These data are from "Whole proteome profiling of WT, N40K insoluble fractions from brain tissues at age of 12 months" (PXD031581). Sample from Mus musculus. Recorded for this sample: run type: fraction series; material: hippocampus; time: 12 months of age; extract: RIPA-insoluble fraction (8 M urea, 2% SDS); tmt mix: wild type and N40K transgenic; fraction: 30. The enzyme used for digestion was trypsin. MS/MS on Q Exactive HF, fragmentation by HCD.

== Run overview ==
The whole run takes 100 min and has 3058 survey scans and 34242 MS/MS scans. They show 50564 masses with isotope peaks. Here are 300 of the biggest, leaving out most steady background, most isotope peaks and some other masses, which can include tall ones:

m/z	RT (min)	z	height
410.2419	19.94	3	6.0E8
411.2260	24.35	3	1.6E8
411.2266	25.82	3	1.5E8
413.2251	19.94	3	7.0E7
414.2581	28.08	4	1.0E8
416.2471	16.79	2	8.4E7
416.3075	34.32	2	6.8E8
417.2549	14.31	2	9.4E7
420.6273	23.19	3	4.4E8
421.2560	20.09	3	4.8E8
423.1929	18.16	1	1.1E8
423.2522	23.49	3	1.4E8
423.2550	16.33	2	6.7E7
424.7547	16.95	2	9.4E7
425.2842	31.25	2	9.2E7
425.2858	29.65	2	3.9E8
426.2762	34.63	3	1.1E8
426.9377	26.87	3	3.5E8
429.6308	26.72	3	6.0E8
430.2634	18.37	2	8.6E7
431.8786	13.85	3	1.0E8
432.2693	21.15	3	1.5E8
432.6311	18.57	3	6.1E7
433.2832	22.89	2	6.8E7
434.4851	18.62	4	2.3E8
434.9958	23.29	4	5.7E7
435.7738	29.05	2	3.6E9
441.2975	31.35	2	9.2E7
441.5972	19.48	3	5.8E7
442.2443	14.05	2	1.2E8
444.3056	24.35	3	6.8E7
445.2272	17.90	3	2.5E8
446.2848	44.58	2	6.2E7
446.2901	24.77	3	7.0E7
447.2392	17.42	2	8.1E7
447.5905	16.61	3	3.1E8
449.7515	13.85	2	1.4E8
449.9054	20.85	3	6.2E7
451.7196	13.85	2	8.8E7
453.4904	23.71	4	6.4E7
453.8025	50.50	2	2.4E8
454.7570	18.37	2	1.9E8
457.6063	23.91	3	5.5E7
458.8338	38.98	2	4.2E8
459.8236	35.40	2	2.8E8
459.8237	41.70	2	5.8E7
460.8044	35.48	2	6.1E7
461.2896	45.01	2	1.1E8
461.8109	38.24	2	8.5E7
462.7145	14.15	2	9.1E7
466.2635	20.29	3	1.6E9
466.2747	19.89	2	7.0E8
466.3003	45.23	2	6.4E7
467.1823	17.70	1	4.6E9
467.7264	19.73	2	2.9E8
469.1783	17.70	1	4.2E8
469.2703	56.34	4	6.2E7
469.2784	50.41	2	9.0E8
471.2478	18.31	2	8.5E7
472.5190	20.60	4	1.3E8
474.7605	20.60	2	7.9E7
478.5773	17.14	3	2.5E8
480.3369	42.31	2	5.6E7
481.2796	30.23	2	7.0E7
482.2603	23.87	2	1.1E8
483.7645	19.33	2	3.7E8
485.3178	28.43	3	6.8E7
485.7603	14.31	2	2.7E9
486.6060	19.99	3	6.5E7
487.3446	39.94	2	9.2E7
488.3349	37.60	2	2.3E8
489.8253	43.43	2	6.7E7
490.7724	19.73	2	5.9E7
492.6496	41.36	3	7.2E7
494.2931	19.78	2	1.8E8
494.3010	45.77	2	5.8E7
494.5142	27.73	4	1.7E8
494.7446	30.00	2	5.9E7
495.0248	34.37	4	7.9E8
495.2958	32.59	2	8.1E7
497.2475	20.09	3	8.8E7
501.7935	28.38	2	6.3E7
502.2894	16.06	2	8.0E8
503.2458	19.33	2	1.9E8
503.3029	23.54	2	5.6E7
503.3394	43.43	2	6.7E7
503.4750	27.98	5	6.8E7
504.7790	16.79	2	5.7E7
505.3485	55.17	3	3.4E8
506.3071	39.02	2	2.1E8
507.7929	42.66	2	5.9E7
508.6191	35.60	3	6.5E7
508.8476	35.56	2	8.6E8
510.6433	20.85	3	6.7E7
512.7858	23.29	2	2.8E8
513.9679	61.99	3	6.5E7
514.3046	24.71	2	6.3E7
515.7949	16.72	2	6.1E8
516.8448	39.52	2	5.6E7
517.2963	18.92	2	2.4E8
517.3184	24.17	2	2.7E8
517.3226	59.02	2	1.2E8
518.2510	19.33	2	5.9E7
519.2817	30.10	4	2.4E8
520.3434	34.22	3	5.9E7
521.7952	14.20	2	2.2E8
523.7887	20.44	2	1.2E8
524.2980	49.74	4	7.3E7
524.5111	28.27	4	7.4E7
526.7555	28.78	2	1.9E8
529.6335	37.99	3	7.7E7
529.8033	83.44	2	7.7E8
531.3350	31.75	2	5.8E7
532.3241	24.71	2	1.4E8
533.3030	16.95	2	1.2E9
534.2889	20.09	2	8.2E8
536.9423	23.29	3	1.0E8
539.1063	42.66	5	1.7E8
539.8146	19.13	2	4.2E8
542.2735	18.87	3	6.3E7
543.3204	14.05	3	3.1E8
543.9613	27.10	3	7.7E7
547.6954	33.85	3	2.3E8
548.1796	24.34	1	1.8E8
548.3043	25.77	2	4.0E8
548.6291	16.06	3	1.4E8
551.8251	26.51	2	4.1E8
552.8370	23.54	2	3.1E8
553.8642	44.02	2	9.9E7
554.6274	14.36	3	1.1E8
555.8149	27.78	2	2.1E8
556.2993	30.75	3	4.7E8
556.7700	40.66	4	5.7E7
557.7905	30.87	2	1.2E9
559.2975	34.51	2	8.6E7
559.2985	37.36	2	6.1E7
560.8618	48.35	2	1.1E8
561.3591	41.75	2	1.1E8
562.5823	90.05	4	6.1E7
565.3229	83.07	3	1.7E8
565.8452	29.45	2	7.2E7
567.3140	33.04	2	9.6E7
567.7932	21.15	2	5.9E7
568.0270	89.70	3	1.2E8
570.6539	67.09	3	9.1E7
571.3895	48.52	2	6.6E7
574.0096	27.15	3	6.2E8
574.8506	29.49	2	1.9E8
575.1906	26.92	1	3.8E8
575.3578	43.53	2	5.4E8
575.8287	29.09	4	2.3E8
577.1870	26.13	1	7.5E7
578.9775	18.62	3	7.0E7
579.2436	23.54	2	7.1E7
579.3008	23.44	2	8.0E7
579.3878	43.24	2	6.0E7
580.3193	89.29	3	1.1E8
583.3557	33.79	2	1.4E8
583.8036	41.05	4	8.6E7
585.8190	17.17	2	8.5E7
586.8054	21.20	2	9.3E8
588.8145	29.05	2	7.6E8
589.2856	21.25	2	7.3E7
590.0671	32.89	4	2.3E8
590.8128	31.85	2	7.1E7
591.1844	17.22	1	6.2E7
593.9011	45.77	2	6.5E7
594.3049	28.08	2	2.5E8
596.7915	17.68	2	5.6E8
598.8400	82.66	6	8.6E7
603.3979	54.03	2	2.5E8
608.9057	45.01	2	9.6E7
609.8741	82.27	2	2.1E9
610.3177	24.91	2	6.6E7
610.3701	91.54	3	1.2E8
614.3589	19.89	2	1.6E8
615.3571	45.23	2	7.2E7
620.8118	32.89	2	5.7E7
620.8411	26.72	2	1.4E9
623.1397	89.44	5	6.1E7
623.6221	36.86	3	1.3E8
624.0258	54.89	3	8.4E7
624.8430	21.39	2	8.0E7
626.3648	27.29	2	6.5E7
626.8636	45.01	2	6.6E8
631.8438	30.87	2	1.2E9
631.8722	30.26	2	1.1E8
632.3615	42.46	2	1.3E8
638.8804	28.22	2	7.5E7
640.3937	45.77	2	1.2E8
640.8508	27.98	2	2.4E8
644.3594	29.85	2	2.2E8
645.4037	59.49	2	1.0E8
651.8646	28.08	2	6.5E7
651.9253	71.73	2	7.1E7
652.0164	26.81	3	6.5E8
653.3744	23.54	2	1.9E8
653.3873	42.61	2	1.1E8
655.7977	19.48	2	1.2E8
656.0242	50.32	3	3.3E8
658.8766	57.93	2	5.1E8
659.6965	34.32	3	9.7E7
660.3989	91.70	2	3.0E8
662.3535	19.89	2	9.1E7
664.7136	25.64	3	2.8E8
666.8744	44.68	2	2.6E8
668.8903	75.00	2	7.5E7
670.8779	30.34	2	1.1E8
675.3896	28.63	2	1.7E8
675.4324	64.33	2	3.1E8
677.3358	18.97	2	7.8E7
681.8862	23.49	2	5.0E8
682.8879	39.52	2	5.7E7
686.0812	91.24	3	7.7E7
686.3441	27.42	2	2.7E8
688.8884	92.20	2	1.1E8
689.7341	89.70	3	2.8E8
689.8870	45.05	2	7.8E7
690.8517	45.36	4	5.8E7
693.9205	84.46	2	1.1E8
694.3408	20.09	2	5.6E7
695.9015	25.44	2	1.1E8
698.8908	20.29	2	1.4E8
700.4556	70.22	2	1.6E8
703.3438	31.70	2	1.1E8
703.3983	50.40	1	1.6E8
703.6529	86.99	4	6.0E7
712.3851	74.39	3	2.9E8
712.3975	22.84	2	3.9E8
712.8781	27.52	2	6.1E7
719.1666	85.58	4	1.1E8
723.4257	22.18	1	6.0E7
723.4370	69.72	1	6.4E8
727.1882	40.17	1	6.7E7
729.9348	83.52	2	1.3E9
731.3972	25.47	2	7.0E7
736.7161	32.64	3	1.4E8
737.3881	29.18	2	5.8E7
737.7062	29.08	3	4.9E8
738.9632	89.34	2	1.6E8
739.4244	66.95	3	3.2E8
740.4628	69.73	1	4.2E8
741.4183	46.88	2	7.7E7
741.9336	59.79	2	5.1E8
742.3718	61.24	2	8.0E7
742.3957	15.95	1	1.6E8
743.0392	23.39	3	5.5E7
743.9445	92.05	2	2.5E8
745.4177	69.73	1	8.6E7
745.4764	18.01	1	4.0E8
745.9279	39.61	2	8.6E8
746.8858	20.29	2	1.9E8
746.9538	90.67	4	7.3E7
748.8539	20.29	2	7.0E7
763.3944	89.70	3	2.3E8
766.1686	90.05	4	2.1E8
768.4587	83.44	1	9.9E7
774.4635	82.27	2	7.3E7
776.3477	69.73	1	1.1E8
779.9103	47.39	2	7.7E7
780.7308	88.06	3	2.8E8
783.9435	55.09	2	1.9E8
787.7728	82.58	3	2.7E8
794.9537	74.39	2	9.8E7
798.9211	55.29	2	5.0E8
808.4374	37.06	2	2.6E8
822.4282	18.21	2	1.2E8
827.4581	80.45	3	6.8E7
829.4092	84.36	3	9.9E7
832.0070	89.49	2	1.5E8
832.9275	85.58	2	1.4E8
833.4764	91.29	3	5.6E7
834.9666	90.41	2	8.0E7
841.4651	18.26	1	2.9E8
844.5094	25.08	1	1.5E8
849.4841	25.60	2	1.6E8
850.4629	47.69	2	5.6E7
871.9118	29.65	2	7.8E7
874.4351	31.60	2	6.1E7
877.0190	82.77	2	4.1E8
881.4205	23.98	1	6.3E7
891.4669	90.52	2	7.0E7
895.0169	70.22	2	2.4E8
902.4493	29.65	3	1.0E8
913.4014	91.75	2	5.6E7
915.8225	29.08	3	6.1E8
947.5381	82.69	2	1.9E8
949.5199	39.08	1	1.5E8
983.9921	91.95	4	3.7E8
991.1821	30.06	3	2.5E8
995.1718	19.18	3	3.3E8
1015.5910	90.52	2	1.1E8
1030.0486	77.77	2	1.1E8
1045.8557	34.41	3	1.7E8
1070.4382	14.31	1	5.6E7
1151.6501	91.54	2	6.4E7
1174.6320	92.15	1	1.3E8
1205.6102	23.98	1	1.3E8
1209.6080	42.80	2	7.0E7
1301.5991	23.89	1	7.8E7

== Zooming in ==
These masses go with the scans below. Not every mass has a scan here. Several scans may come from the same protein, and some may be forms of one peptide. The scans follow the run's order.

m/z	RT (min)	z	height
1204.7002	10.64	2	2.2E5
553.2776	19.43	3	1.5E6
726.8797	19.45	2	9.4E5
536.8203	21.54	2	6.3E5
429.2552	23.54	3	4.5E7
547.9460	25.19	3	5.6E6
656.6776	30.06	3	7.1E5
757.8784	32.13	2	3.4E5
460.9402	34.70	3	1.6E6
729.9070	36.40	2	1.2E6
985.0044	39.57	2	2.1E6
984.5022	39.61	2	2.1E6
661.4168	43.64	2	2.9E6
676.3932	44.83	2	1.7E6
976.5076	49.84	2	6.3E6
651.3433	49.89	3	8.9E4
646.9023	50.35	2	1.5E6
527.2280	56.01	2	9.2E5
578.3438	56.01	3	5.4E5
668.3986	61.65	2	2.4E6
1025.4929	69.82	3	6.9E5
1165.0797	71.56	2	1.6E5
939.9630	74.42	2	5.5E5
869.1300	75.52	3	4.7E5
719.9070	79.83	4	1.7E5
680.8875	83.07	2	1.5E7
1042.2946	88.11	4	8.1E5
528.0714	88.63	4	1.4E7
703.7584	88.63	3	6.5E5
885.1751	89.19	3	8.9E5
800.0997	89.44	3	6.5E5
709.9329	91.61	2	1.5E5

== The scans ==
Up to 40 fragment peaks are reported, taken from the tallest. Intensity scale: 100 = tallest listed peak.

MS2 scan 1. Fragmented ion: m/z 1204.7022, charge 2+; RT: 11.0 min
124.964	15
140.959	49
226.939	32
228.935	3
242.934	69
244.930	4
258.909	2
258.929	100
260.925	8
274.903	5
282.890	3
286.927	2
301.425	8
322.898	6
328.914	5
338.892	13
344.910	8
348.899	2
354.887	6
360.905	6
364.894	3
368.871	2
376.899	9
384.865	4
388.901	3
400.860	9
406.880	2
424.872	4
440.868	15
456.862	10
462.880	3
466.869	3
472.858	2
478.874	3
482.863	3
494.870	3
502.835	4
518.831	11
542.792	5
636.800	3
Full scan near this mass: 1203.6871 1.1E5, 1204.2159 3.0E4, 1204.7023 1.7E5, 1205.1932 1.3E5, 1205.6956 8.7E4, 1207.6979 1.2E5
Assigned peaks: nothing assigned
Call: not identified

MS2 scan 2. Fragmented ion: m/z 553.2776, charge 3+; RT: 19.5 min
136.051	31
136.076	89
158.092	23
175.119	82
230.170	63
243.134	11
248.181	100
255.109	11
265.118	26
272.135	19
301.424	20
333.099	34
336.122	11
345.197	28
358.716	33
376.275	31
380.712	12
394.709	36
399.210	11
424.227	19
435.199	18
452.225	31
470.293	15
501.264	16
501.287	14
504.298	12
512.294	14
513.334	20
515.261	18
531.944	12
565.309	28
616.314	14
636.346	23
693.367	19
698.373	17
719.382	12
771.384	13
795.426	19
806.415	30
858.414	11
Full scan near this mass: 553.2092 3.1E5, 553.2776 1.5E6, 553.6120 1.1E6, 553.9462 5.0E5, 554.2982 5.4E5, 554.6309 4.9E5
Assigned peaks:
175.119: y1 +R
452.225: y3 +YN
565.309: y4 +L
636.346: y5 +A
394.709: b5^2
158.092: y1-17
272.135: y2-17
435.199: y3-17
719.382: y6-64
806.415: y7-64
470.293: b2-17
771.384: b5-17
858.414: b6-17
531.944: p-64^3
136.076: Y immonium
230.170: tag ion
Call: (+229.16)-TREGDSM(+15.99)ALYNR, 90%
Protein: Ryanodine receptor 2 (Ryr2, E9Q401)

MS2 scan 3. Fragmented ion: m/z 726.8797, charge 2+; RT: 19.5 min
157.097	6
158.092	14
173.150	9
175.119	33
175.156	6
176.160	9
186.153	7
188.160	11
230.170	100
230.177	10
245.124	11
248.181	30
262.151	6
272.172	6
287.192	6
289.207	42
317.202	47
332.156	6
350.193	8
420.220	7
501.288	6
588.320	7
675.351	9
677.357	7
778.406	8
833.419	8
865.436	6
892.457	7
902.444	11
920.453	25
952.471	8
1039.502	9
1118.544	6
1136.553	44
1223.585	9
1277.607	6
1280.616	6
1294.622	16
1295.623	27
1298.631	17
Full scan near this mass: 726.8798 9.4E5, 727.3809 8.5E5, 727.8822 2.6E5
Assigned peaks:
175.119: y1 +R
262.151: y2 +S
420.220: y4 +AS
677.357: y7 +GSI
778.406: y8 +T
865.436: y9 +S
952.471: y10 +S
1039.502: y11 +S
1136.553: y12 +P
317.202: b1 +(+229.16)-S
501.288: b3 +PS
588.320: b4 +S
675.351: b5 +S
833.419: b7 +TG
920.453: b8 +S
158.092: y1-17
245.124: y2-17
332.156: y3-17
1118.544: y12-18
902.444: b8-18
289.207: a1
892.457: a8
230.170: tag ion
Call: (+229.16)-SPSSSTGSIASSR, 99%
Protein: Disintegrin and metalloproteinase domain-containing protein 22 (Adam22, Q9R1V6)

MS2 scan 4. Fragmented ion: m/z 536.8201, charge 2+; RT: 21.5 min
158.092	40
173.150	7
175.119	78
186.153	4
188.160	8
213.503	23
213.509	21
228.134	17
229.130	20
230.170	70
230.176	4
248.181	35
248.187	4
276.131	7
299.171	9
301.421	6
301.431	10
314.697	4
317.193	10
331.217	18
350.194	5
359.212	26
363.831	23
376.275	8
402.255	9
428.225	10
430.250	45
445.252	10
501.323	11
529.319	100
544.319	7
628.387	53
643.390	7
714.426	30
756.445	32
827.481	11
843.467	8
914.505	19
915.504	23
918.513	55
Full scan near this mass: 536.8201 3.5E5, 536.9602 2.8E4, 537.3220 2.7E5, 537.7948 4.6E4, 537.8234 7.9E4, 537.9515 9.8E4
Assigned peaks:
175.119: y1 +R
317.193: y3 +AA
445.252: y4 +Q
544.319: y5 +V
643.390: y6 +V
714.426: y7 +A
359.212: b1 +(+229.16)-E
430.250: b2 +A
529.319: b3 +V
628.387: b4 +V
756.445: b5 +Q
827.481: b6 +A
158.092: y1-17
229.130: y2-17
428.225: y4-17
331.217: a1
402.255: a2
501.323: a3
228.134: internal-VQ
299.171: internal-VQA
230.170: tag ion
Call: (+229.16)-EAVVQAAR, 99%
Protein: Catenin alpha-3 (Ctnna3, Q65CL1)

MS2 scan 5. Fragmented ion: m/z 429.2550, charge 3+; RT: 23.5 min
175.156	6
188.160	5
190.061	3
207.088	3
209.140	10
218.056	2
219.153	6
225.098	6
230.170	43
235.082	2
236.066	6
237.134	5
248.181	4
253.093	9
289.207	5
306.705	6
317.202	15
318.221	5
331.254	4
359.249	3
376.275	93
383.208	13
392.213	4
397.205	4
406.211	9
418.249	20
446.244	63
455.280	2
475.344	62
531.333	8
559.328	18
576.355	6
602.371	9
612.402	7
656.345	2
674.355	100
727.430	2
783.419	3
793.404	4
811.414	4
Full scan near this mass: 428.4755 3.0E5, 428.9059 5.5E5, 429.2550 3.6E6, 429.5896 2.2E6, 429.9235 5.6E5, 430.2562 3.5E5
Assigned peaks:
376.275: y1 +K(+229.16)
475.344: y2 +V
612.402: y3 +H
306.705: y3^2
727.430: y4 +D
317.202: b1 +(+229.16)-S
446.244: b2 +E
559.328: b3 +I
674.355: b4 +D
811.414: b5 +H
406.211: b5^2
359.249: y1-17
656.345: b4-18
793.404: b5-18
397.205: b5-18^2
289.207: a1
418.249: a2
531.333: a3
783.419: a5
209.140: internal-HV-28
225.098: internal-DH-28
237.134: internal-HV
253.093: internal-DH
230.170: tag ion
Call: (+229.16)-SEIDHVK(+229.16), 99%
Protein: Keratin, type II cytoskeletal 6A (Krt6a, P50446) (or a close relative), a common contaminant

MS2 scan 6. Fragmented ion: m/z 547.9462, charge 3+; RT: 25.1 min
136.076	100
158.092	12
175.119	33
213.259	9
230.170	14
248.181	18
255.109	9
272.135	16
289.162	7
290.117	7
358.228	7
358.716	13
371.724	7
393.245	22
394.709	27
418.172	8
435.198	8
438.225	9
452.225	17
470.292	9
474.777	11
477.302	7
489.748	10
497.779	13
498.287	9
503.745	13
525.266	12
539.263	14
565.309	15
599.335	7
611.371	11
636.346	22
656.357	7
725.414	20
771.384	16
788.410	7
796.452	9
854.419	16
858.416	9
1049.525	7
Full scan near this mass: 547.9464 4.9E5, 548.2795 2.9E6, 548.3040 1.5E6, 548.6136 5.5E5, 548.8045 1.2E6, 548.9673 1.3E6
Relative to scan 2, the neutral mass is about 15.99 Da lighter. Recurring here: scan 2's b5^2, y1, y3, y4 and y5.
Assigned peaks:
175.119: y1 +R
289.162: y2 +N
452.225: y3 +Y
565.309: y4 +L
636.346: y5 +A
854.419: y7 +SM
788.410: b5
394.709: b5^2
438.225: b6^2 +S
503.745: b7^2 +M
539.263: b8^2 +A
158.092: y1-17
272.135: y2-17
435.198: y3-17
470.292: b2-17
599.335: b3-17
656.357: b4-17
771.384: b5-17
858.416: b6-17
290.117: internal-SMA
136.076: Y immonium
230.170: tag ion
Call: (+229.16)-TREGDSMALYNR, 99%
Protein: Ryanodine receptor 2 (Ryr2, E9Q401)

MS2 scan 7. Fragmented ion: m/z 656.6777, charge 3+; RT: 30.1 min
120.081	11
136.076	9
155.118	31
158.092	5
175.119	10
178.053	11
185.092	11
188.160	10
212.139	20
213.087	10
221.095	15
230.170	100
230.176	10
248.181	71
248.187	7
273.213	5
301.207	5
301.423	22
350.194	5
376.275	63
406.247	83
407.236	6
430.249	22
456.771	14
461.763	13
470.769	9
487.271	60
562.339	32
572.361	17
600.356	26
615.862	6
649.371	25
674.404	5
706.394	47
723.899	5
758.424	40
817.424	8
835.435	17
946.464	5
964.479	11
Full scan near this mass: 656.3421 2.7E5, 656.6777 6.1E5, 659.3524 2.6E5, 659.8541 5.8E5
Assigned peaks:
376.275: y1 +K(+229.16)
562.339: y3 +GE
649.371: y4 +S
706.394: y5 +G
835.435: y6 +E
964.479: y7 +E
301.207: b1 +(+229.16)-A
430.249: b2 +E
487.271: b3 +G
600.356: b4 +L
817.424: y6-18
946.464: y7-18
273.213: a1
572.361: a4
230.170: tag ion
Call: (+229.16)-AEGLGM(+15.99)VTEEGSGEK(+229.16), 90%
Protein: Ryanodine receptor 2 (Ryr2, E9Q401)

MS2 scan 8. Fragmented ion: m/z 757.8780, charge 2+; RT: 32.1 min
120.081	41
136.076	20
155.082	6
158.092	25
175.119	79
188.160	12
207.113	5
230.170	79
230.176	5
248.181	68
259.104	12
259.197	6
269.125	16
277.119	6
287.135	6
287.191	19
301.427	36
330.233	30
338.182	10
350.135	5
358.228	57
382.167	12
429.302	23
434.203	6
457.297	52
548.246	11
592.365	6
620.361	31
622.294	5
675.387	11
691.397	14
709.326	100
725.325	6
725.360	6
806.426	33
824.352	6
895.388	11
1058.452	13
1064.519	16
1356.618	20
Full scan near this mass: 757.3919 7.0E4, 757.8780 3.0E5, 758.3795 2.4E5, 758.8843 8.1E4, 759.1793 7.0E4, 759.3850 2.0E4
Assigned peaks:
175.119: y1 +R
622.294: y5
709.326: y6 +S
824.352: y7 +D
895.388: y8 +A
1058.452: y9 +Y
287.191: b1 +(+229.16)-G
358.228: b2 +A
457.297: b3 +V
620.361: b4 +Y
691.397: b5 +A
806.426: b6 +D
1064.519: b9 +SGN
158.092: y1-17
287.135: y2-17
434.203: y3-17
548.246: y4-17
259.197: a1
330.233: a2
429.302: a3
592.365: a4
259.104: internal-SGN
277.119: internal-FE
350.135: internal-YAD
120.081: F immonium
136.076: Y immonium
230.170: tag ion
Call: (+229.16)-GAVYADSGNFER, 99%
Protein: Protein fem-1 homolog A-A (Fem1aa, Q9Z2G1) (or a close relative)

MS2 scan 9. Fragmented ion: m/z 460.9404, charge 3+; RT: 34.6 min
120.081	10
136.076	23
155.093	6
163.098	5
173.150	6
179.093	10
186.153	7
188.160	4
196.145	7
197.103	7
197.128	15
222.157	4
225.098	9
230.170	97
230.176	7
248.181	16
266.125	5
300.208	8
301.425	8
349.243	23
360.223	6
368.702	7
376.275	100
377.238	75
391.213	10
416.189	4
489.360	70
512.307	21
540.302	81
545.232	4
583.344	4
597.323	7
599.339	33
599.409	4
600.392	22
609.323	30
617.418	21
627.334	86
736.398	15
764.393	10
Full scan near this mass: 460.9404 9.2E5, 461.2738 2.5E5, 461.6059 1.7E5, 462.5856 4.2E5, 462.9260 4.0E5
Assigned peaks:
376.275: y1 +K(+229.16)
489.360: y2 +L
617.418: y3 +Q
377.238: b1 +(+229.16)-F
540.302: b2 +Y
627.334: b3 +S
764.393: b4 +H
599.409: y3-18
600.392: y3-17
609.323: b3-18
349.243: a1
512.307: a2
599.339: a3
736.398: a4
197.103: internal-SH-28
225.098: internal-SH
266.125: internal-HQ
120.081: F immonium
136.076: Y immonium
230.170: tag ion
Call: (+229.16)-FYSHQLK(+229.16), 99%
Protein: Catenin alpha-3 (Ctnna3, Q65CL1)

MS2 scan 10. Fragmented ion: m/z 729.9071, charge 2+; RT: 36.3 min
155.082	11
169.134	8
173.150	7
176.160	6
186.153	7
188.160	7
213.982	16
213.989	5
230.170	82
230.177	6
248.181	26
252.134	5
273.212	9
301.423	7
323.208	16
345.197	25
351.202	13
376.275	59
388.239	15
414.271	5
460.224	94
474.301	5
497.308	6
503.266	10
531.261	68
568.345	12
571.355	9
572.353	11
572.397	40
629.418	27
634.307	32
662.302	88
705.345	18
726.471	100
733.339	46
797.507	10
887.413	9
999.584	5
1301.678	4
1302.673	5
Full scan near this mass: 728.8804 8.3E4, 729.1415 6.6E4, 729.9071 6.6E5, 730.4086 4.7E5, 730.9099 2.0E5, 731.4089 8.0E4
Assigned peaks:
376.275: y1 +K(+229.16)
572.397: y3 +PV
629.418: y4 +G
726.471: y5 +P
797.507: y6 +A
999.584: y8 +AM
345.197: b1 +(+229.16)-D
460.224: b2 +D
531.261: b3 +A
662.302: b4 +M
733.339: b5 +A
887.413: b7 +PG
503.266: a3
634.307: a4
705.345: a5
155.082: internal-PG
252.134: internal-PGP
351.202: internal-PGPV
230.170: tag ion
Call: (+229.16)-DDAMAPGPVK(+229.16), 99%
Protein: Protein diaphanous homolog 1 (Diaph1, O08808)

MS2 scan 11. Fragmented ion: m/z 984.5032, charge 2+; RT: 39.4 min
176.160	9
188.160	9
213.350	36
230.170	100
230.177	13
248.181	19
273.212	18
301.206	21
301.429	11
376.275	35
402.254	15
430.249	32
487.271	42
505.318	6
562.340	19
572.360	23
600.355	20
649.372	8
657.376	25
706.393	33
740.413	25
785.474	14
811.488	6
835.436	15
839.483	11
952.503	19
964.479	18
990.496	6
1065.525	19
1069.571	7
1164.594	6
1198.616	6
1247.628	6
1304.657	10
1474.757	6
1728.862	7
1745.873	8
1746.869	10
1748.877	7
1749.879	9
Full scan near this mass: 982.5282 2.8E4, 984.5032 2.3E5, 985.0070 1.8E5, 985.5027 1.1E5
Same neutral mass as scan 7, at another charge, but 9 min later. Recurring here: that scan's b3, b4, y1, y3, y4, y5, y6 and y7.
Assigned peaks:
376.275: y1 +K(+229.16)
505.318: y2 +E
562.340: y3 +G
649.372: y4 +S
706.393: y5 +G
835.436: y6 +E
964.479: y7 +E
1065.525: y8 +T
1164.594: y9 +V
301.206: b1 +(+229.16)-A
430.249: b2 +E
487.271: b3 +G
600.355: b4 +L
657.376: b5 +G
1247.628: y10-64
1304.657: y11-64
1474.757: y13-64
740.413: b6-64
839.483: b7-64
1069.571: b9-64
1198.616: b10-64
273.212: a1
402.254: a2
572.360: a4
952.503: p-64^2
230.170: tag ion
Call: (+229.16)-AEGLGM(+15.99)VTEEGSGEK(+229.16), 99%
Protein: Ryanodine receptor 2 (Ryr2, E9Q401)

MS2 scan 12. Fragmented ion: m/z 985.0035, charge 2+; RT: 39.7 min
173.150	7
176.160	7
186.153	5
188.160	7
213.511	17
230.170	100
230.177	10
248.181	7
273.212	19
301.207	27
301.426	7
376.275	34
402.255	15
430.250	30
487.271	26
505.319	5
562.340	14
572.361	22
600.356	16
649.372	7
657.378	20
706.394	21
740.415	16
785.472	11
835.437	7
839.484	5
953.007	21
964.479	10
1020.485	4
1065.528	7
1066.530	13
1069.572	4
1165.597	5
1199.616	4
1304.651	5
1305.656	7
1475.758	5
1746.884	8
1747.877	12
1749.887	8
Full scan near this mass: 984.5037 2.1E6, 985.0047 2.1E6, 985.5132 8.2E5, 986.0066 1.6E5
Assigned peaks:
376.275: y1 +K(+229.16)
505.319: y2 +E
562.340: y3 +G
649.372: y4 +S
706.394: y5 +G
835.437: y6 +E
964.479: y7 +E
1065.528: y8 +T
301.207: b1 +(+229.16)-A
430.250: b2 +E
487.271: b3 +G
600.356: b4 +L
657.378: b5 +G
1304.651: y11-64
740.415: b6-64
839.484: b7-64
1069.572: b9-64
273.212: a1
402.255: a2
572.361: a4
230.170: tag ion
1066.530: y8 M+1
1305.656: y11-64 M+1
Call: (+229.16)-AEGLGM(+15.99)VTEEGSGEK(+229.16) at M+1, 99%
Protein: Ryanodine receptor 2 (Ryr2, E9Q401)

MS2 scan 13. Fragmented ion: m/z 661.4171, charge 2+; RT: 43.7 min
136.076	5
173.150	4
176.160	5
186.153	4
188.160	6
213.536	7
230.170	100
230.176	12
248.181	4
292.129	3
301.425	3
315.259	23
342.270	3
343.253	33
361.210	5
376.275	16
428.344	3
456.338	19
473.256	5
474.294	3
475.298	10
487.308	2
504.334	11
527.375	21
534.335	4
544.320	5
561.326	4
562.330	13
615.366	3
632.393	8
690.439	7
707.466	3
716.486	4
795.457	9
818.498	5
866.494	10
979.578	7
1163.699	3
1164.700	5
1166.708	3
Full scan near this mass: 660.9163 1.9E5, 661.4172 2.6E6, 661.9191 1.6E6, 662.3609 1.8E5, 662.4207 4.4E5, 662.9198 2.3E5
Assigned peaks:
376.275: y1 +K(+229.16)
504.334: y2 +Q
632.393: y3 +Q
795.457: y4 +Y
866.494: y5 +A
979.578: y6 +I
343.253: b1 +(+229.16)-I
456.338: b2 +I
527.375: b3 +A
690.439: b4 +Y
818.498: b5 +Q
487.308: y2-17
615.366: y3-17
315.259: a1
428.344: a2
292.129: internal-YQ
136.076: Y immonium
230.170: tag ion
Call: (+229.16)-IIAYQQK(+229.16), 99%
Protein: Ryanodine receptor 2 (Ryr2, E9Q401)

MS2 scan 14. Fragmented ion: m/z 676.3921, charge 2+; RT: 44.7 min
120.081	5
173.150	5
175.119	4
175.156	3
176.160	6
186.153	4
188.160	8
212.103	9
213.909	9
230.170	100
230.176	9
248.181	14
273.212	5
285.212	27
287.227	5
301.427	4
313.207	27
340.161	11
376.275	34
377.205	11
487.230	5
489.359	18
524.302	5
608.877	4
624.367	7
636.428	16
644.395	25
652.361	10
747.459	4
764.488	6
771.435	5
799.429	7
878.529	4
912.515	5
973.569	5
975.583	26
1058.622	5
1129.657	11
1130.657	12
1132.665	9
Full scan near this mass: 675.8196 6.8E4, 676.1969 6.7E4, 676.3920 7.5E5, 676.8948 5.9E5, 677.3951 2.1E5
Assigned peaks:
376.275: y1 +K(+229.16)
489.359: y2 +L
636.428: y3 +F
764.488: y4 +Q
878.529: y5 +N
975.583: y6 +P
377.205: b1 +(+229.16)-M(+15.99)
747.459: y4-17
524.302: b3-64
652.361: b4-64
799.429: b5-64
912.515: b6-64
644.395: p-64^2
340.161: internal-PNQ
487.230: internal-PNQF
120.081: F immonium
230.170: tag ion
Call: (+229.16)-M(+15.99)PNQFLK(+229.16), 99%
Protein: Ryanodine receptor 2 (Ryr2, E9Q401)

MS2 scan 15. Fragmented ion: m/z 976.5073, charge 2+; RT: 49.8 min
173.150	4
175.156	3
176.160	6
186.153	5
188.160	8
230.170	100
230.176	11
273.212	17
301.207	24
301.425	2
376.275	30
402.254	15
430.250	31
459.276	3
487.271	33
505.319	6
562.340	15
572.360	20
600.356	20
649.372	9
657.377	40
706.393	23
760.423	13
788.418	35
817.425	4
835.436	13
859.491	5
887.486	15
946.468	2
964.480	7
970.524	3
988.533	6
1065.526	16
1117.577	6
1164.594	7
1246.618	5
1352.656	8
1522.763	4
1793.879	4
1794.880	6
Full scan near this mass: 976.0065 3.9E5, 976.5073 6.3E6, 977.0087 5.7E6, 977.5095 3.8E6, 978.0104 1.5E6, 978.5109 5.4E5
Against scan 11, the neutral mass is about 15.99 Da lighter. Recurring here: that scan's y2, y3, y4, y5, y6, y7, y8 and y9.
Assigned peaks:
376.275: y1 +K(+229.16)
505.319: y2 +E
562.340: y3 +G
649.372: y4 +S
706.393: y5 +G
835.436: y6 +E
964.480: y7 +E
1065.526: y8 +T
1164.594: y9 +V
1352.656: y11 +GM
1522.763: y13 +GL
301.207: b1 +(+229.16)-A
430.250: b2 +E
487.271: b3 +G
600.356: b4 +L
657.377: b5 +G
788.418: b6 +M
887.486: b7 +V
988.533: b8 +T
1117.577: b9 +E
1246.618: b10 +E
817.425: y6-18
946.468: y7-18
970.524: b8-18
273.212: a1
402.254: a2
459.276: a3
572.360: a4
760.423: a6
859.491: a7
230.170: tag ion
Call: (+229.16)-AEGLGMVTEEGSGEK(+229.16), 99%
Protein: Ryanodine receptor 2 (Ryr2, E9Q401)

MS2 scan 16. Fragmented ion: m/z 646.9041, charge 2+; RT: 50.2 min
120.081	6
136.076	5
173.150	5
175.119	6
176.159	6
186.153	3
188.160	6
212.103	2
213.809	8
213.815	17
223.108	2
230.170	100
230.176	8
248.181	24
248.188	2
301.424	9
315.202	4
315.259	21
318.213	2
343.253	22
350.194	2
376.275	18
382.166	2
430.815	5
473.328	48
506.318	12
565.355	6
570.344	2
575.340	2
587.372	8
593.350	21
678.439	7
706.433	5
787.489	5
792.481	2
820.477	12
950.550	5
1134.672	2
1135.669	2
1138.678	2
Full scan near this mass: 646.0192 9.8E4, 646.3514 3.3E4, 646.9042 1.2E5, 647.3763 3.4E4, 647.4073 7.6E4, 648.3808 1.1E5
Assigned peaks:
376.275: y1 +K(+229.16)
473.328: y2 +P
587.372: y3 +N
787.489: y5 +SI
950.550: y6 +Y
343.253: b1 +(+229.16)-I
506.318: b2 +Y
593.350: b3 +S
706.433: b4 +I
820.477: b5 +N
570.344: y3-17
575.340: b3-18
315.259: a1
565.355: a3
678.439: a4
792.481: a5
212.103: internal-NP
136.076: Y immonium
230.170: tag ion
Call: (+229.16)-IYSINPK(+229.16), 99%
Protein: PH-interacting protein (Phip, Q8VDD9)

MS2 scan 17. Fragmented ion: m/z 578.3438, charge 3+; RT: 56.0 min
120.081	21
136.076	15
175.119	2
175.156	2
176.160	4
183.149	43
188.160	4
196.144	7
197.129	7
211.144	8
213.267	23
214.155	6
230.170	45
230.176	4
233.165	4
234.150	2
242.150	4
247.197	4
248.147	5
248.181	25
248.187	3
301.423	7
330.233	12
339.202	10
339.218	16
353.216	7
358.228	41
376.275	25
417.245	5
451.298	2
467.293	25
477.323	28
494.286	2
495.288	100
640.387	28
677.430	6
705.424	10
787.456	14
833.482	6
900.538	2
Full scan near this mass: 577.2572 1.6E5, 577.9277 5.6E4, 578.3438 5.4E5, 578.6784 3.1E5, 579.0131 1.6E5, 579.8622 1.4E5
Assigned peaks:
376.275: y1 +K(+229.16)
477.323: y2 +T
640.387: y3 +Y
787.456: y4 +F
900.538: y5 +I
358.228: b1 +(+229.16)-Q
495.288: b2 +H
248.147: b2^2
705.424: b4 +PI
353.216: b4^2
833.482: b5 +Q
417.245: b5^2
330.233: a1
467.293: a2
677.430: a4
183.149: internal-PI-28
211.144: internal-PI
214.155: internal-IQ-28
242.150: internal-IQ
339.202: internal-PIQ
120.081: F immonium
136.076: Y immonium
230.170: tag ion
Call: (+229.16)-QHPIQIFYTK(+229.16), 99%
Protein: ATP-dependent RNA helicase DHX33 (Dhx33, Q80VY9)

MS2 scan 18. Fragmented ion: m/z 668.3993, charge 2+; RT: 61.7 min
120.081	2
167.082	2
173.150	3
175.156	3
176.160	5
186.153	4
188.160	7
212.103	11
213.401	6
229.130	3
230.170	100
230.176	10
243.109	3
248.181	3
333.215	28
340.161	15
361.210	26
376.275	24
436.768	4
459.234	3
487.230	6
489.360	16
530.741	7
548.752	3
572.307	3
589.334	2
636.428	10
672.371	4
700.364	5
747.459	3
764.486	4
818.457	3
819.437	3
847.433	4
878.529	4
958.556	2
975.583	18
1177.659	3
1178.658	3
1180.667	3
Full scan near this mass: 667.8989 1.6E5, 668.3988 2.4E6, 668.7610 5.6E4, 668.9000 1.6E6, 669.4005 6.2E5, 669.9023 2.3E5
Compared with scan 14, this peptide measures about 15.99 Da lighter. The peaks in common include scan 14's y1, y2, y3, y4, y5 and y6. Moved by the same mass: scan 14's b1 to 361.210.
Assigned peaks:
376.275: y1 +K(+229.16)
489.360: y2 +L
636.428: y3 +F
764.486: y4 +Q
878.529: y5 +N
975.583: y6 +P
361.210: b1 +(+229.16)-M
572.307: b3 +PN
700.364: b4 +Q
847.433: b5 +F
747.459: y4-17
958.556: y6-17
333.215: a1
672.371: a4
819.437: a5
212.103: internal-PN
243.109: internal-NQ
340.161: internal-PNQ
487.230: internal-PNQF
120.081: F immonium
230.170: tag ion
Call: (+229.16)-MPNQFLK(+229.16), 99%
Protein: Ryanodine receptor 2 (Ryr2, E9Q401)

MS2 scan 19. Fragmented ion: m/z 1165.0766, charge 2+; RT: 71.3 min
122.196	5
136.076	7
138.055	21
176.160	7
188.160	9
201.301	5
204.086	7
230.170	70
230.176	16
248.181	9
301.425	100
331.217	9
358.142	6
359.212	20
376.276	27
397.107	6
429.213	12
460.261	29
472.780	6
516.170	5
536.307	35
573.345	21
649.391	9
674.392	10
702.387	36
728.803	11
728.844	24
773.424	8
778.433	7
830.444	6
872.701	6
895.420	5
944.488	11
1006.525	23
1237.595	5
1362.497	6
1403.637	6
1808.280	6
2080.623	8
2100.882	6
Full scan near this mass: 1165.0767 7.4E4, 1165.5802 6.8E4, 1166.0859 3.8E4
Assigned peaks:
376.276: y1 +K(+229.16)
536.307: y2 +C(+57.02)
649.391: y3 +L
778.433: y4 +E
1006.525: y6 +PM
359.212: b1 +(+229.16)-E
460.261: b2 +T
573.345: b3 +L
702.387: b4 +E
773.424: b5 +A
830.444: b6 +G
944.488: b7 +N
331.217: a1
674.392: a4
358.142: internal-PME
136.076: Y immonium
230.170: tag ion
Call: (+229.16)-ETLEAGNYESPMELC(+57.02)K(+229.16), 99%
Protein: PH-interacting protein (Phip, Q8VDD9)

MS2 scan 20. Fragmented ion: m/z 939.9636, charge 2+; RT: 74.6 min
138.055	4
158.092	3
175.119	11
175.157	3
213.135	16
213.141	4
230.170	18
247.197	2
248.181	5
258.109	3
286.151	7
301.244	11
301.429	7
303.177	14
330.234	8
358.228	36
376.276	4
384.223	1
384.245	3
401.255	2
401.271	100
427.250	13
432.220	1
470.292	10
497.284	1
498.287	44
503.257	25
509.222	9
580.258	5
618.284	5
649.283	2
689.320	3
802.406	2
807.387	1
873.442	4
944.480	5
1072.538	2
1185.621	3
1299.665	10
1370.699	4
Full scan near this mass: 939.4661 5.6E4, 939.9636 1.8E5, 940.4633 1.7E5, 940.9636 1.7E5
Assigned peaks:
175.119: y1 +R
303.177: y2 +Q
432.220: y3 +E
503.257: y4 +A
618.284: y5 +D
689.320: y6 +A
802.406: y7 +I
873.442: y8 +A
944.480: y9 +A
1072.538: y10 +Q
1185.621: y11 +L
1299.665: y12 +N
1370.699: y13 +A
358.228: b1 +(+229.16)-Q
509.222: b2 +C(+47.98)
580.258: b3 +A
807.387: b5 +NL
158.092: y1-17
286.151: y2-17
330.234: a1
258.109: internal-ADA
384.223: internal-LQAA
230.170: tag ion
Call: (+229.16)-QC(+47.98)ANLQAAIADAEQR, 90%
Protein: Keratin, type II cytoskeletal 6A (Krt6a, P50446) (or a close relative), a common contaminant

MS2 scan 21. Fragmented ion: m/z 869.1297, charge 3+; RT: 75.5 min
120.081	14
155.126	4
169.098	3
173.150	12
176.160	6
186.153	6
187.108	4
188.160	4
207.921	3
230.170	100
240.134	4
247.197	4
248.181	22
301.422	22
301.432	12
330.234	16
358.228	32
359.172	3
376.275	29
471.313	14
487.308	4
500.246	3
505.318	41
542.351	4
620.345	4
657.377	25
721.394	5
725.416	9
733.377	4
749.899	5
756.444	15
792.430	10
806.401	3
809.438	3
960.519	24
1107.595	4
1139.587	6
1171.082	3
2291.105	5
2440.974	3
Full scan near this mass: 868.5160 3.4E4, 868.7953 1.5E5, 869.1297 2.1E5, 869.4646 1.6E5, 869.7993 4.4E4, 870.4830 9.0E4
Assigned peaks:
376.275: y1 +K(+229.16)
505.318: y2 +E
620.345: y3 +D
721.394: y4 +T
792.430: y5 +A
960.519: y7 +PA
1107.595: y8 +F
358.228: b1 +(+229.16)-Q
471.313: b2 +I
542.351: b3 +A
657.377: b4 +D
756.444: b5 +V
487.308: y2-18
1139.587: b8-17
330.234: a1
169.098: internal-PA
240.134: internal-PAA
359.172: internal-NFP
500.246: internal-DVER
120.081: F immonium
230.170: tag ion
Call: (+229.16)-QIADVERDVQNFPAATDEK(+229.16) at M+1, 85%; (+229.16)-QIADVERDVQN(+0.98)FPAATDEK(+229.16), 10%
Protein: Protein diaphanous homolog 1 (Diaph1, O08808)

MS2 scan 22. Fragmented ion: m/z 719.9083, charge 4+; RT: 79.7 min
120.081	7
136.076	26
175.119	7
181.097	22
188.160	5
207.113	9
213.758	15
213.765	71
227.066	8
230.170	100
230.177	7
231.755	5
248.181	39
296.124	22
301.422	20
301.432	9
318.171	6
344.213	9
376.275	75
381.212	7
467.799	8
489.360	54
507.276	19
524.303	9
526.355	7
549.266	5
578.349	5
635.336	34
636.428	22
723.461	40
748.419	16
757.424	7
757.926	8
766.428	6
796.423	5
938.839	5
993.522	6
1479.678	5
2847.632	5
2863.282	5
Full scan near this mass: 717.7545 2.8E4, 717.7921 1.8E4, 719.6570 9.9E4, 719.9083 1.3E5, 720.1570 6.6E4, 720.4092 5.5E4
Assigned peaks:
376.275: y1 +K(+229.16)
489.360: y2 +I
636.428: y3 +F
723.461: y4 +S
344.213: b1 +(+229.16)-N
507.276: b2 +Y
635.336: b3 +Q
748.419: b4 +L
993.522: b7 +TSG
757.424: b9^2 +YK(+229.16)
526.355: internal-K(+229.16)PA
578.349: internal-GYK(+229.16)
120.081: F immonium
136.076: Y immonium
230.170: tag ion
757.926: b9^2 M+1
Call: (+229.16)-NYQLTSGYK(+229.16)PAPM(+15.99)DLSFIK(+229.16), 90%
Protein: Ryanodine receptor 2 (Ryr2, E9Q401)

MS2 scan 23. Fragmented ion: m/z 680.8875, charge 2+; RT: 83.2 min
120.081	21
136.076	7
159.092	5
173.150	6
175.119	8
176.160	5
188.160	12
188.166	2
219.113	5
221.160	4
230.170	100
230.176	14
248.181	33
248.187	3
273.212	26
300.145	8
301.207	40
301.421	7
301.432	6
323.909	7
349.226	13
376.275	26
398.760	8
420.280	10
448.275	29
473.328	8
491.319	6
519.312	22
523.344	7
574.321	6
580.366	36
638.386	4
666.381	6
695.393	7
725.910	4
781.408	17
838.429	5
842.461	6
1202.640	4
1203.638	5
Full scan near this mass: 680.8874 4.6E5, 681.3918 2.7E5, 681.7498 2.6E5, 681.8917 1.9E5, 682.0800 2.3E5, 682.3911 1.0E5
Assigned peaks:
376.275: y1 +K(+229.16)
523.344: y2 +F
580.366: y3 +G
695.393: y4 +D
842.461: y5 +F
301.207: b1 +(+229.16)-A
448.275: b2 +F
519.312: b3 +A
666.381: b4 +F
781.408: b5 +D
838.429: b6 +G
273.212: a1
420.280: a2
491.319: a3
638.386: a4
219.113: internal-FA
120.081: F immonium
230.170: tag ion
Call: (+229.16)-AFAFDGFK(+229.16), 99%
Protein: Ryanodine receptor 2 (Ryr2, E9Q401)

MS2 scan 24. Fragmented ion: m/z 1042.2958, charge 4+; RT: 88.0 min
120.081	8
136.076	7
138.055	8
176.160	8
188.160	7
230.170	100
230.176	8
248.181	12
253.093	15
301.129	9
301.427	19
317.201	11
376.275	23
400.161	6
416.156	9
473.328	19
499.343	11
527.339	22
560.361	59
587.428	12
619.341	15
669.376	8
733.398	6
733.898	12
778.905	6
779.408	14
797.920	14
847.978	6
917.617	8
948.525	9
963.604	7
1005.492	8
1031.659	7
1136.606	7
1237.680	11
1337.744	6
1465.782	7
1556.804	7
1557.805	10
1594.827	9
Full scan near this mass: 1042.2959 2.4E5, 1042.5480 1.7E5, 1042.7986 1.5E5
Assigned peaks:
376.275: y1 +K(+229.16)
560.361: y3 +PS
917.617: y4 +K(+229.16)
1031.659: y5 +N
587.428: b1 +(+229.16)-K(+229.16)
963.604: b4 +FTQ
1237.680: b6 +C(+57.02)N
619.341: b6^2
1465.782: b8 +VE
733.398: b8^2
1594.827: b9 +E
797.920: b9^2
1005.492: b12^2 +YHD
400.161: internal-HDF
416.156: internal-YHD
120.081: F immonium
136.076: Y immonium
230.170: tag ion
733.898: b8^2 M+1
Call: (+229.16)-K(+229.16)FTQC(+57.02)NVEEYHDFLNSGGGAC(+57.02)LFNK(+229.16)PSK(+229.16) at M+2, 85%; something unlisted, 15%
Protein: Disintegrin and metalloproteinase domain-containing protein 22 (Adam22, Q9R1V6)

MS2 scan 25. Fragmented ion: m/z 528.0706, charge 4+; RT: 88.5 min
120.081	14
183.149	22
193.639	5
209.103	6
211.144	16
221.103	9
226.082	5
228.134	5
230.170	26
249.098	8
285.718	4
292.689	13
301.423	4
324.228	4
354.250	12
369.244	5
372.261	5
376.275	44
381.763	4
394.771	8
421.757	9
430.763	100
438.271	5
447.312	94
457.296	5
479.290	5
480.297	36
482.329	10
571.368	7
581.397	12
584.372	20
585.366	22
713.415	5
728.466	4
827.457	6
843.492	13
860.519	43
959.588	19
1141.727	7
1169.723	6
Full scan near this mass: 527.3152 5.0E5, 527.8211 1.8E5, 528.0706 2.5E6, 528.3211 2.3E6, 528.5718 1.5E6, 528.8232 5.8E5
Assigned peaks:
376.275: y1 +K(+229.16)
447.312: y2 +A
584.372: y3 +H
292.689: y3^2
713.415: y4 +E
827.457: y5 +N
193.639: b1^2 +(+229.16)-R
860.519: b5
430.763: b5^2
959.588: b6 +V
480.297: b6^2
1169.723: b8 +PL
585.366: b8^2
482.329: b2-17
581.397: b3-17
728.466: b4-17
843.492: b5-17
421.757: b5-18^2
1141.727: a8
183.149: internal-PL-28
209.103: internal-HA
211.144: internal-PL
228.134: internal-LN
324.228: internal-PLL
438.271: internal-PLLN
120.081: F immonium
230.170: tag ion
Call: (+229.16)-RLVFDVPLLNEHAK(+229.16), 99%
Protein: Ryanodine receptor 2 (Ryr2, E9Q401)

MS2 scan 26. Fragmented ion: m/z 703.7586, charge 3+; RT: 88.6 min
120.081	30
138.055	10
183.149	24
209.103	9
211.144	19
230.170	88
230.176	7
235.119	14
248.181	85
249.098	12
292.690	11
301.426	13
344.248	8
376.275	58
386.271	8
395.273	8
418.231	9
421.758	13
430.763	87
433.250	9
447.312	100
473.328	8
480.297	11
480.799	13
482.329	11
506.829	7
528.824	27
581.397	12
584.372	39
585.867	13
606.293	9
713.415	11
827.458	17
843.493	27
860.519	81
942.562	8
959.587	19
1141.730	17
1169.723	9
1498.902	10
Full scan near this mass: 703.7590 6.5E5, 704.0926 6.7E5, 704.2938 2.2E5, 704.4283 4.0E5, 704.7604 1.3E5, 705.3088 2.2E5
The same neutral mass as scan 25, in a different charge state and at about the same time. Shared peaks include that scan's b6^2, b8, y1, y2, y3, y3^2, y4 and y5.
Assigned peaks:
376.275: y1 +K(+229.16)
447.312: y2 +A
584.372: y3 +H
292.690: y3^2
713.415: y4 +E
827.458: y5 +N
386.271: b1 +(+229.16)-R
860.519: b5
430.763: b5^2
959.587: b6 +V
480.297: b6^2
528.824: b7^2 +P
1169.723: b8 +L
482.329: b2-17
581.397: b3-17
843.493: b5-17
421.758: b5-18^2
942.562: b6-17
1141.730: a8
183.149: internal-PL-28
209.103: internal-HA
211.144: internal-PL
120.081: F immonium
230.170: tag ion
480.799: b6^2 M+1
Call: (+229.16)-RLVFDVPLLNEHAK(+229.16), 99%
Protein: Ryanodine receptor 2 (Ryr2, E9Q401)

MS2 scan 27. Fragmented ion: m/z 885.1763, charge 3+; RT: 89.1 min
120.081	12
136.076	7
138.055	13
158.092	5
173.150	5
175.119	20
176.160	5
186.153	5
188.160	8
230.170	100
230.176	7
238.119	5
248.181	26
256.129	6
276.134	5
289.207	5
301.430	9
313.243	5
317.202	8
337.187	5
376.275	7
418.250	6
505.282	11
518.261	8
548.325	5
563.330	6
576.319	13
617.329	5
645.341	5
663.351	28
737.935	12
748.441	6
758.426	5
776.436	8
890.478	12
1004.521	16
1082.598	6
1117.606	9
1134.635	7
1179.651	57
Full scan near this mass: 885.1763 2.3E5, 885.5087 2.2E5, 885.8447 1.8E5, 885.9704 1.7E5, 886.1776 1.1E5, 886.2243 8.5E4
Assigned peaks:
175.119: y1 +R
563.330: y4 +FQI
1082.598: y9
1179.651: y10 +P
317.202: b1 +(+229.16)-S
418.250: b2 +T
505.282: b3 +S
576.319: b4 +A
663.351: b5 +S
776.436: b6 +I
890.478: b7 +N
1004.521: b8 +N
1117.606: b9 +L
737.935: b10^2 +K(+229.16)
158.092: y1-17
645.341: b5-18
758.426: b6-18
289.207: a1
548.325: a4
748.441: a6
238.119: internal-PGT-18
256.129: internal-PGT
276.134: internal-FQ
518.261: internal-PGTVY
617.329: internal-PGTVYV
120.081: F immonium
136.076: Y immonium
230.170: tag ion
Call: (+229.16)-STSASINNLK(+229.16)PGTVYVFQIR, 99%
Protein: Ephrin type-A receptor 7 (Epha7, Q61772)

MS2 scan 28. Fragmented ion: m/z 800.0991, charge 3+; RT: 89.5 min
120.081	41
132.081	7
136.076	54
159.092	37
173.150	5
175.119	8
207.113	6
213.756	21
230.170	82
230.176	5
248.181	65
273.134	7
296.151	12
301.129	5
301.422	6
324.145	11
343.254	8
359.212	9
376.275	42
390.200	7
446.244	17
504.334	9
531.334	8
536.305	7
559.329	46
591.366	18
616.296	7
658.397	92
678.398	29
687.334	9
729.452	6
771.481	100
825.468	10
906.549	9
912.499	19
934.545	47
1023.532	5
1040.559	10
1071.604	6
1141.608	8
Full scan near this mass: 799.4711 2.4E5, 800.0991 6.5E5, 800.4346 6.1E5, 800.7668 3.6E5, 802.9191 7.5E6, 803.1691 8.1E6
Assigned peaks:
376.275: y1 +K(+229.16)
504.334: y2 +Q
591.366: y3 +S
678.398: y4 +S
825.468: y5 +F
912.499: y6 +S
1040.559: y7 +Q
1141.608: y8 +T
359.212: b1 +(+229.16)-E
446.244: b2 +S
559.329: b3 +L
658.397: b4 +V
771.481: b5 +L
934.545: b6 +Y
1071.604: b7 +H
536.305: b7^2
1023.532: y7-17
531.334: a3
906.549: a6
273.134: internal-YH-28
296.151: internal-HW-28
301.129: internal-YH
324.145: internal-HW
120.081: F immonium
136.076: Y immonium
159.092: W immonium
230.170: tag ion
Call: (+229.16)-ESLVLYHWTQSFSSQK(+229.16), 99%
Protein: Ganglioside-induced differentiation-associated protein 1-like 1 (Gdap1l1, Q8VE33)

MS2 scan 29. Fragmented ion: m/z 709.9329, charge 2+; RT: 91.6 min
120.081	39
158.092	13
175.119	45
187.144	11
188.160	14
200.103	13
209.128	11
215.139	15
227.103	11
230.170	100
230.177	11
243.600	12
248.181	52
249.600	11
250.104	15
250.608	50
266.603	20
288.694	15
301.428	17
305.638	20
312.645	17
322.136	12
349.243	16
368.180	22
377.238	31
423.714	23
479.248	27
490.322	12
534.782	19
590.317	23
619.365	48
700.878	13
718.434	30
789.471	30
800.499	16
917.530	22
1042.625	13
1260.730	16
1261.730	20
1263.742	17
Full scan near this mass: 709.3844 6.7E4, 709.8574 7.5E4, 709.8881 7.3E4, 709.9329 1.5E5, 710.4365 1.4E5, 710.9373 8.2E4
Assigned peaks:
175.119: y1 +R
800.499: y7
1042.625: y9 +LE
377.238: b1 +(+229.16)-F
490.322: b2 +L
619.365: b3 +E
718.434: b4 +V
789.471: b5 +A
917.530: b6 +Q
158.092: y1-17
349.243: a1
120.081: F immonium
230.170: tag ion
Call: (+229.16)-FLEVAQITLR, 99%
Protein: Prospero homeobox protein 1 (Prox1, P48437)

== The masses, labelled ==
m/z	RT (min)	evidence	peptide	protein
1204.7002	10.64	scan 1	unknown	-
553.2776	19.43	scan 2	(+229.16)-TREGDSM(+15.99)ALYNR	Ryr2
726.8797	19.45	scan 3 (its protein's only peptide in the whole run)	(+229.16)-SPSSSTGSIASSR	Adam22 (rests on one peptide)
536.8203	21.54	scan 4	(+229.16)-EAVVQAAR	Ctnna3
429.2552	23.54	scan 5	(+229.16)-SEIDHVK(+229.16)	Krt6a (or a close relative), a contaminant
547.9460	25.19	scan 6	(+229.16)-TREGDSMALYNR	Ryr2
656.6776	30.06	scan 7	(+229.16)-AEGLGM(+15.99)VTEEGSGEK(+229.16)	Ryr2
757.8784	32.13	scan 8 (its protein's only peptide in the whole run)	(+229.16)-GAVYADSGNFER	Fem1aa (or a close relative) (rests on one peptide)
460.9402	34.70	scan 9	(+229.16)-FYSHQLK(+229.16)	Ctnna3
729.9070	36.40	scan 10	(+229.16)-DDAMAPGPVK(+229.16)	Diaph1
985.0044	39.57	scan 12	(+229.16)-AEGLGM(+15.99)VTEEGSGEK(+229.16) at M+1	Ryr2
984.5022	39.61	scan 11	(+229.16)-AEGLGM(+15.99)VTEEGSGEK(+229.16)	Ryr2
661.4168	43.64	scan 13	(+229.16)-IIAYQQK(+229.16)	Ryr2
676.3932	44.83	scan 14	(+229.16)-M(+15.99)PNQFLK(+229.16)	Ryr2
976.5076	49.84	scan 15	(+229.16)-AEGLGMVTEEGSGEK(+229.16)	Ryr2
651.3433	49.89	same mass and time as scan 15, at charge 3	(+229.16)-AEGLGMVTEEGSGEK(+229.16)	Ryr2
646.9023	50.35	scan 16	(+229.16)-IYSINPK(+229.16)	Phip
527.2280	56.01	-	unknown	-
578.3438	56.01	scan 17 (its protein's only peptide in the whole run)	(+229.16)-QHPIQIFYTK(+229.16)	Dhx33 (rests on one peptide)
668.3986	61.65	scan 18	(+229.16)-MPNQFLK(+229.16)	Ryr2
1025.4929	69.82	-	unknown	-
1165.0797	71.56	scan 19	(+229.16)-ETLEAGNYESPMELC(+57.02)K(+229.16)	Phip
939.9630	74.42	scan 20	(+229.16)-QC(+47.98)ANLQAAIADAEQR	Krt6a (or a close relative), a contaminant
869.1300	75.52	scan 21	(+229.16)-QIADVERDVQNFPAATDEK(+229.16) at M+1	Diaph1
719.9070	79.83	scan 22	(+229.16)-NYQLTSGYK(+229.16)PAPM(+15.99)DLSFIK(+229.16)	Ryr2
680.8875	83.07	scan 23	(+229.16)-AFAFDGFK(+229.16)	Ryr2
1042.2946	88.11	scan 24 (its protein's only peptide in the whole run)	(+229.16)-K(+229.16)FTQC(+57.02)NVEEYHDFLNSGGGAC(+57.02)LFNK(+229.16)PSK(+229.16) at M+2	Adam22 (rests on one peptide)
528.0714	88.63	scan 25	(+229.16)-RLVFDVPLLNEHAK(+229.16)	Ryr2
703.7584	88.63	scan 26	(+229.16)-RLVFDVPLLNEHAK(+229.16)	Ryr2
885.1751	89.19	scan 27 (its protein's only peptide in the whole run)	(+229.16)-STSASINNLK(+229.16)PGTVYVFQIR	Epha7 (rests on one peptide)
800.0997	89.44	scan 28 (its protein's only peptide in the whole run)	(+229.16)-ESLVLYHWTQSFSSQK(+229.16)	Gdap1l1 (rests on one peptide)
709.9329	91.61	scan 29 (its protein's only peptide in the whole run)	(+229.16)-FLEVAQITLR	Prox1 (rests on one peptide)

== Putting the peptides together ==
- Scans 2, 6, 7, 11, 12, 13, 14, 15, 18, 22, 23, 25 and 26: 7 peptides of Ryanodine receptor 2 (Ryr2, E9Q401). These scans cover residues 969-987, 1134-1141, 1600-1606, 2590-2603, 2791-2802, 3813-3827 and 4482-4488 of its 4966 residues.
- Scans 3 and 24: 2 peptides of Disintegrin and metalloproteinase domain-containing protein 22 (Adam22, Q9R1V6). These scans cover residues 411-438 and 864-876 of its 904 residues.
- Scans 4 and 9: 2 peptides of Catenin alpha-3 (Ctnna3, Q65CL1). These scans cover residues 119-126 and 774-780 of its 895 residues.
- Scans 5 and 20: 2 peptides of Keratin, type II cytoskeletal 6A (Krt6a, P50446), a common contaminant. These scans cover residues 382-388 and 390-404 of its 553 residues. Each could also come from a close relative.
- Scans 10 and 21: 2 peptides of Protein diaphanous homolog 1 (Diaph1, O08808). These scans cover residues 1048-1066 and 1223-1232 of its 1255 residues.
- Scans 16 and 19: 2 peptides of PH-interacting protein (Phip, Q8VDD9). These scans cover residues 983-989 and 1368-1383 of its 1821 residues.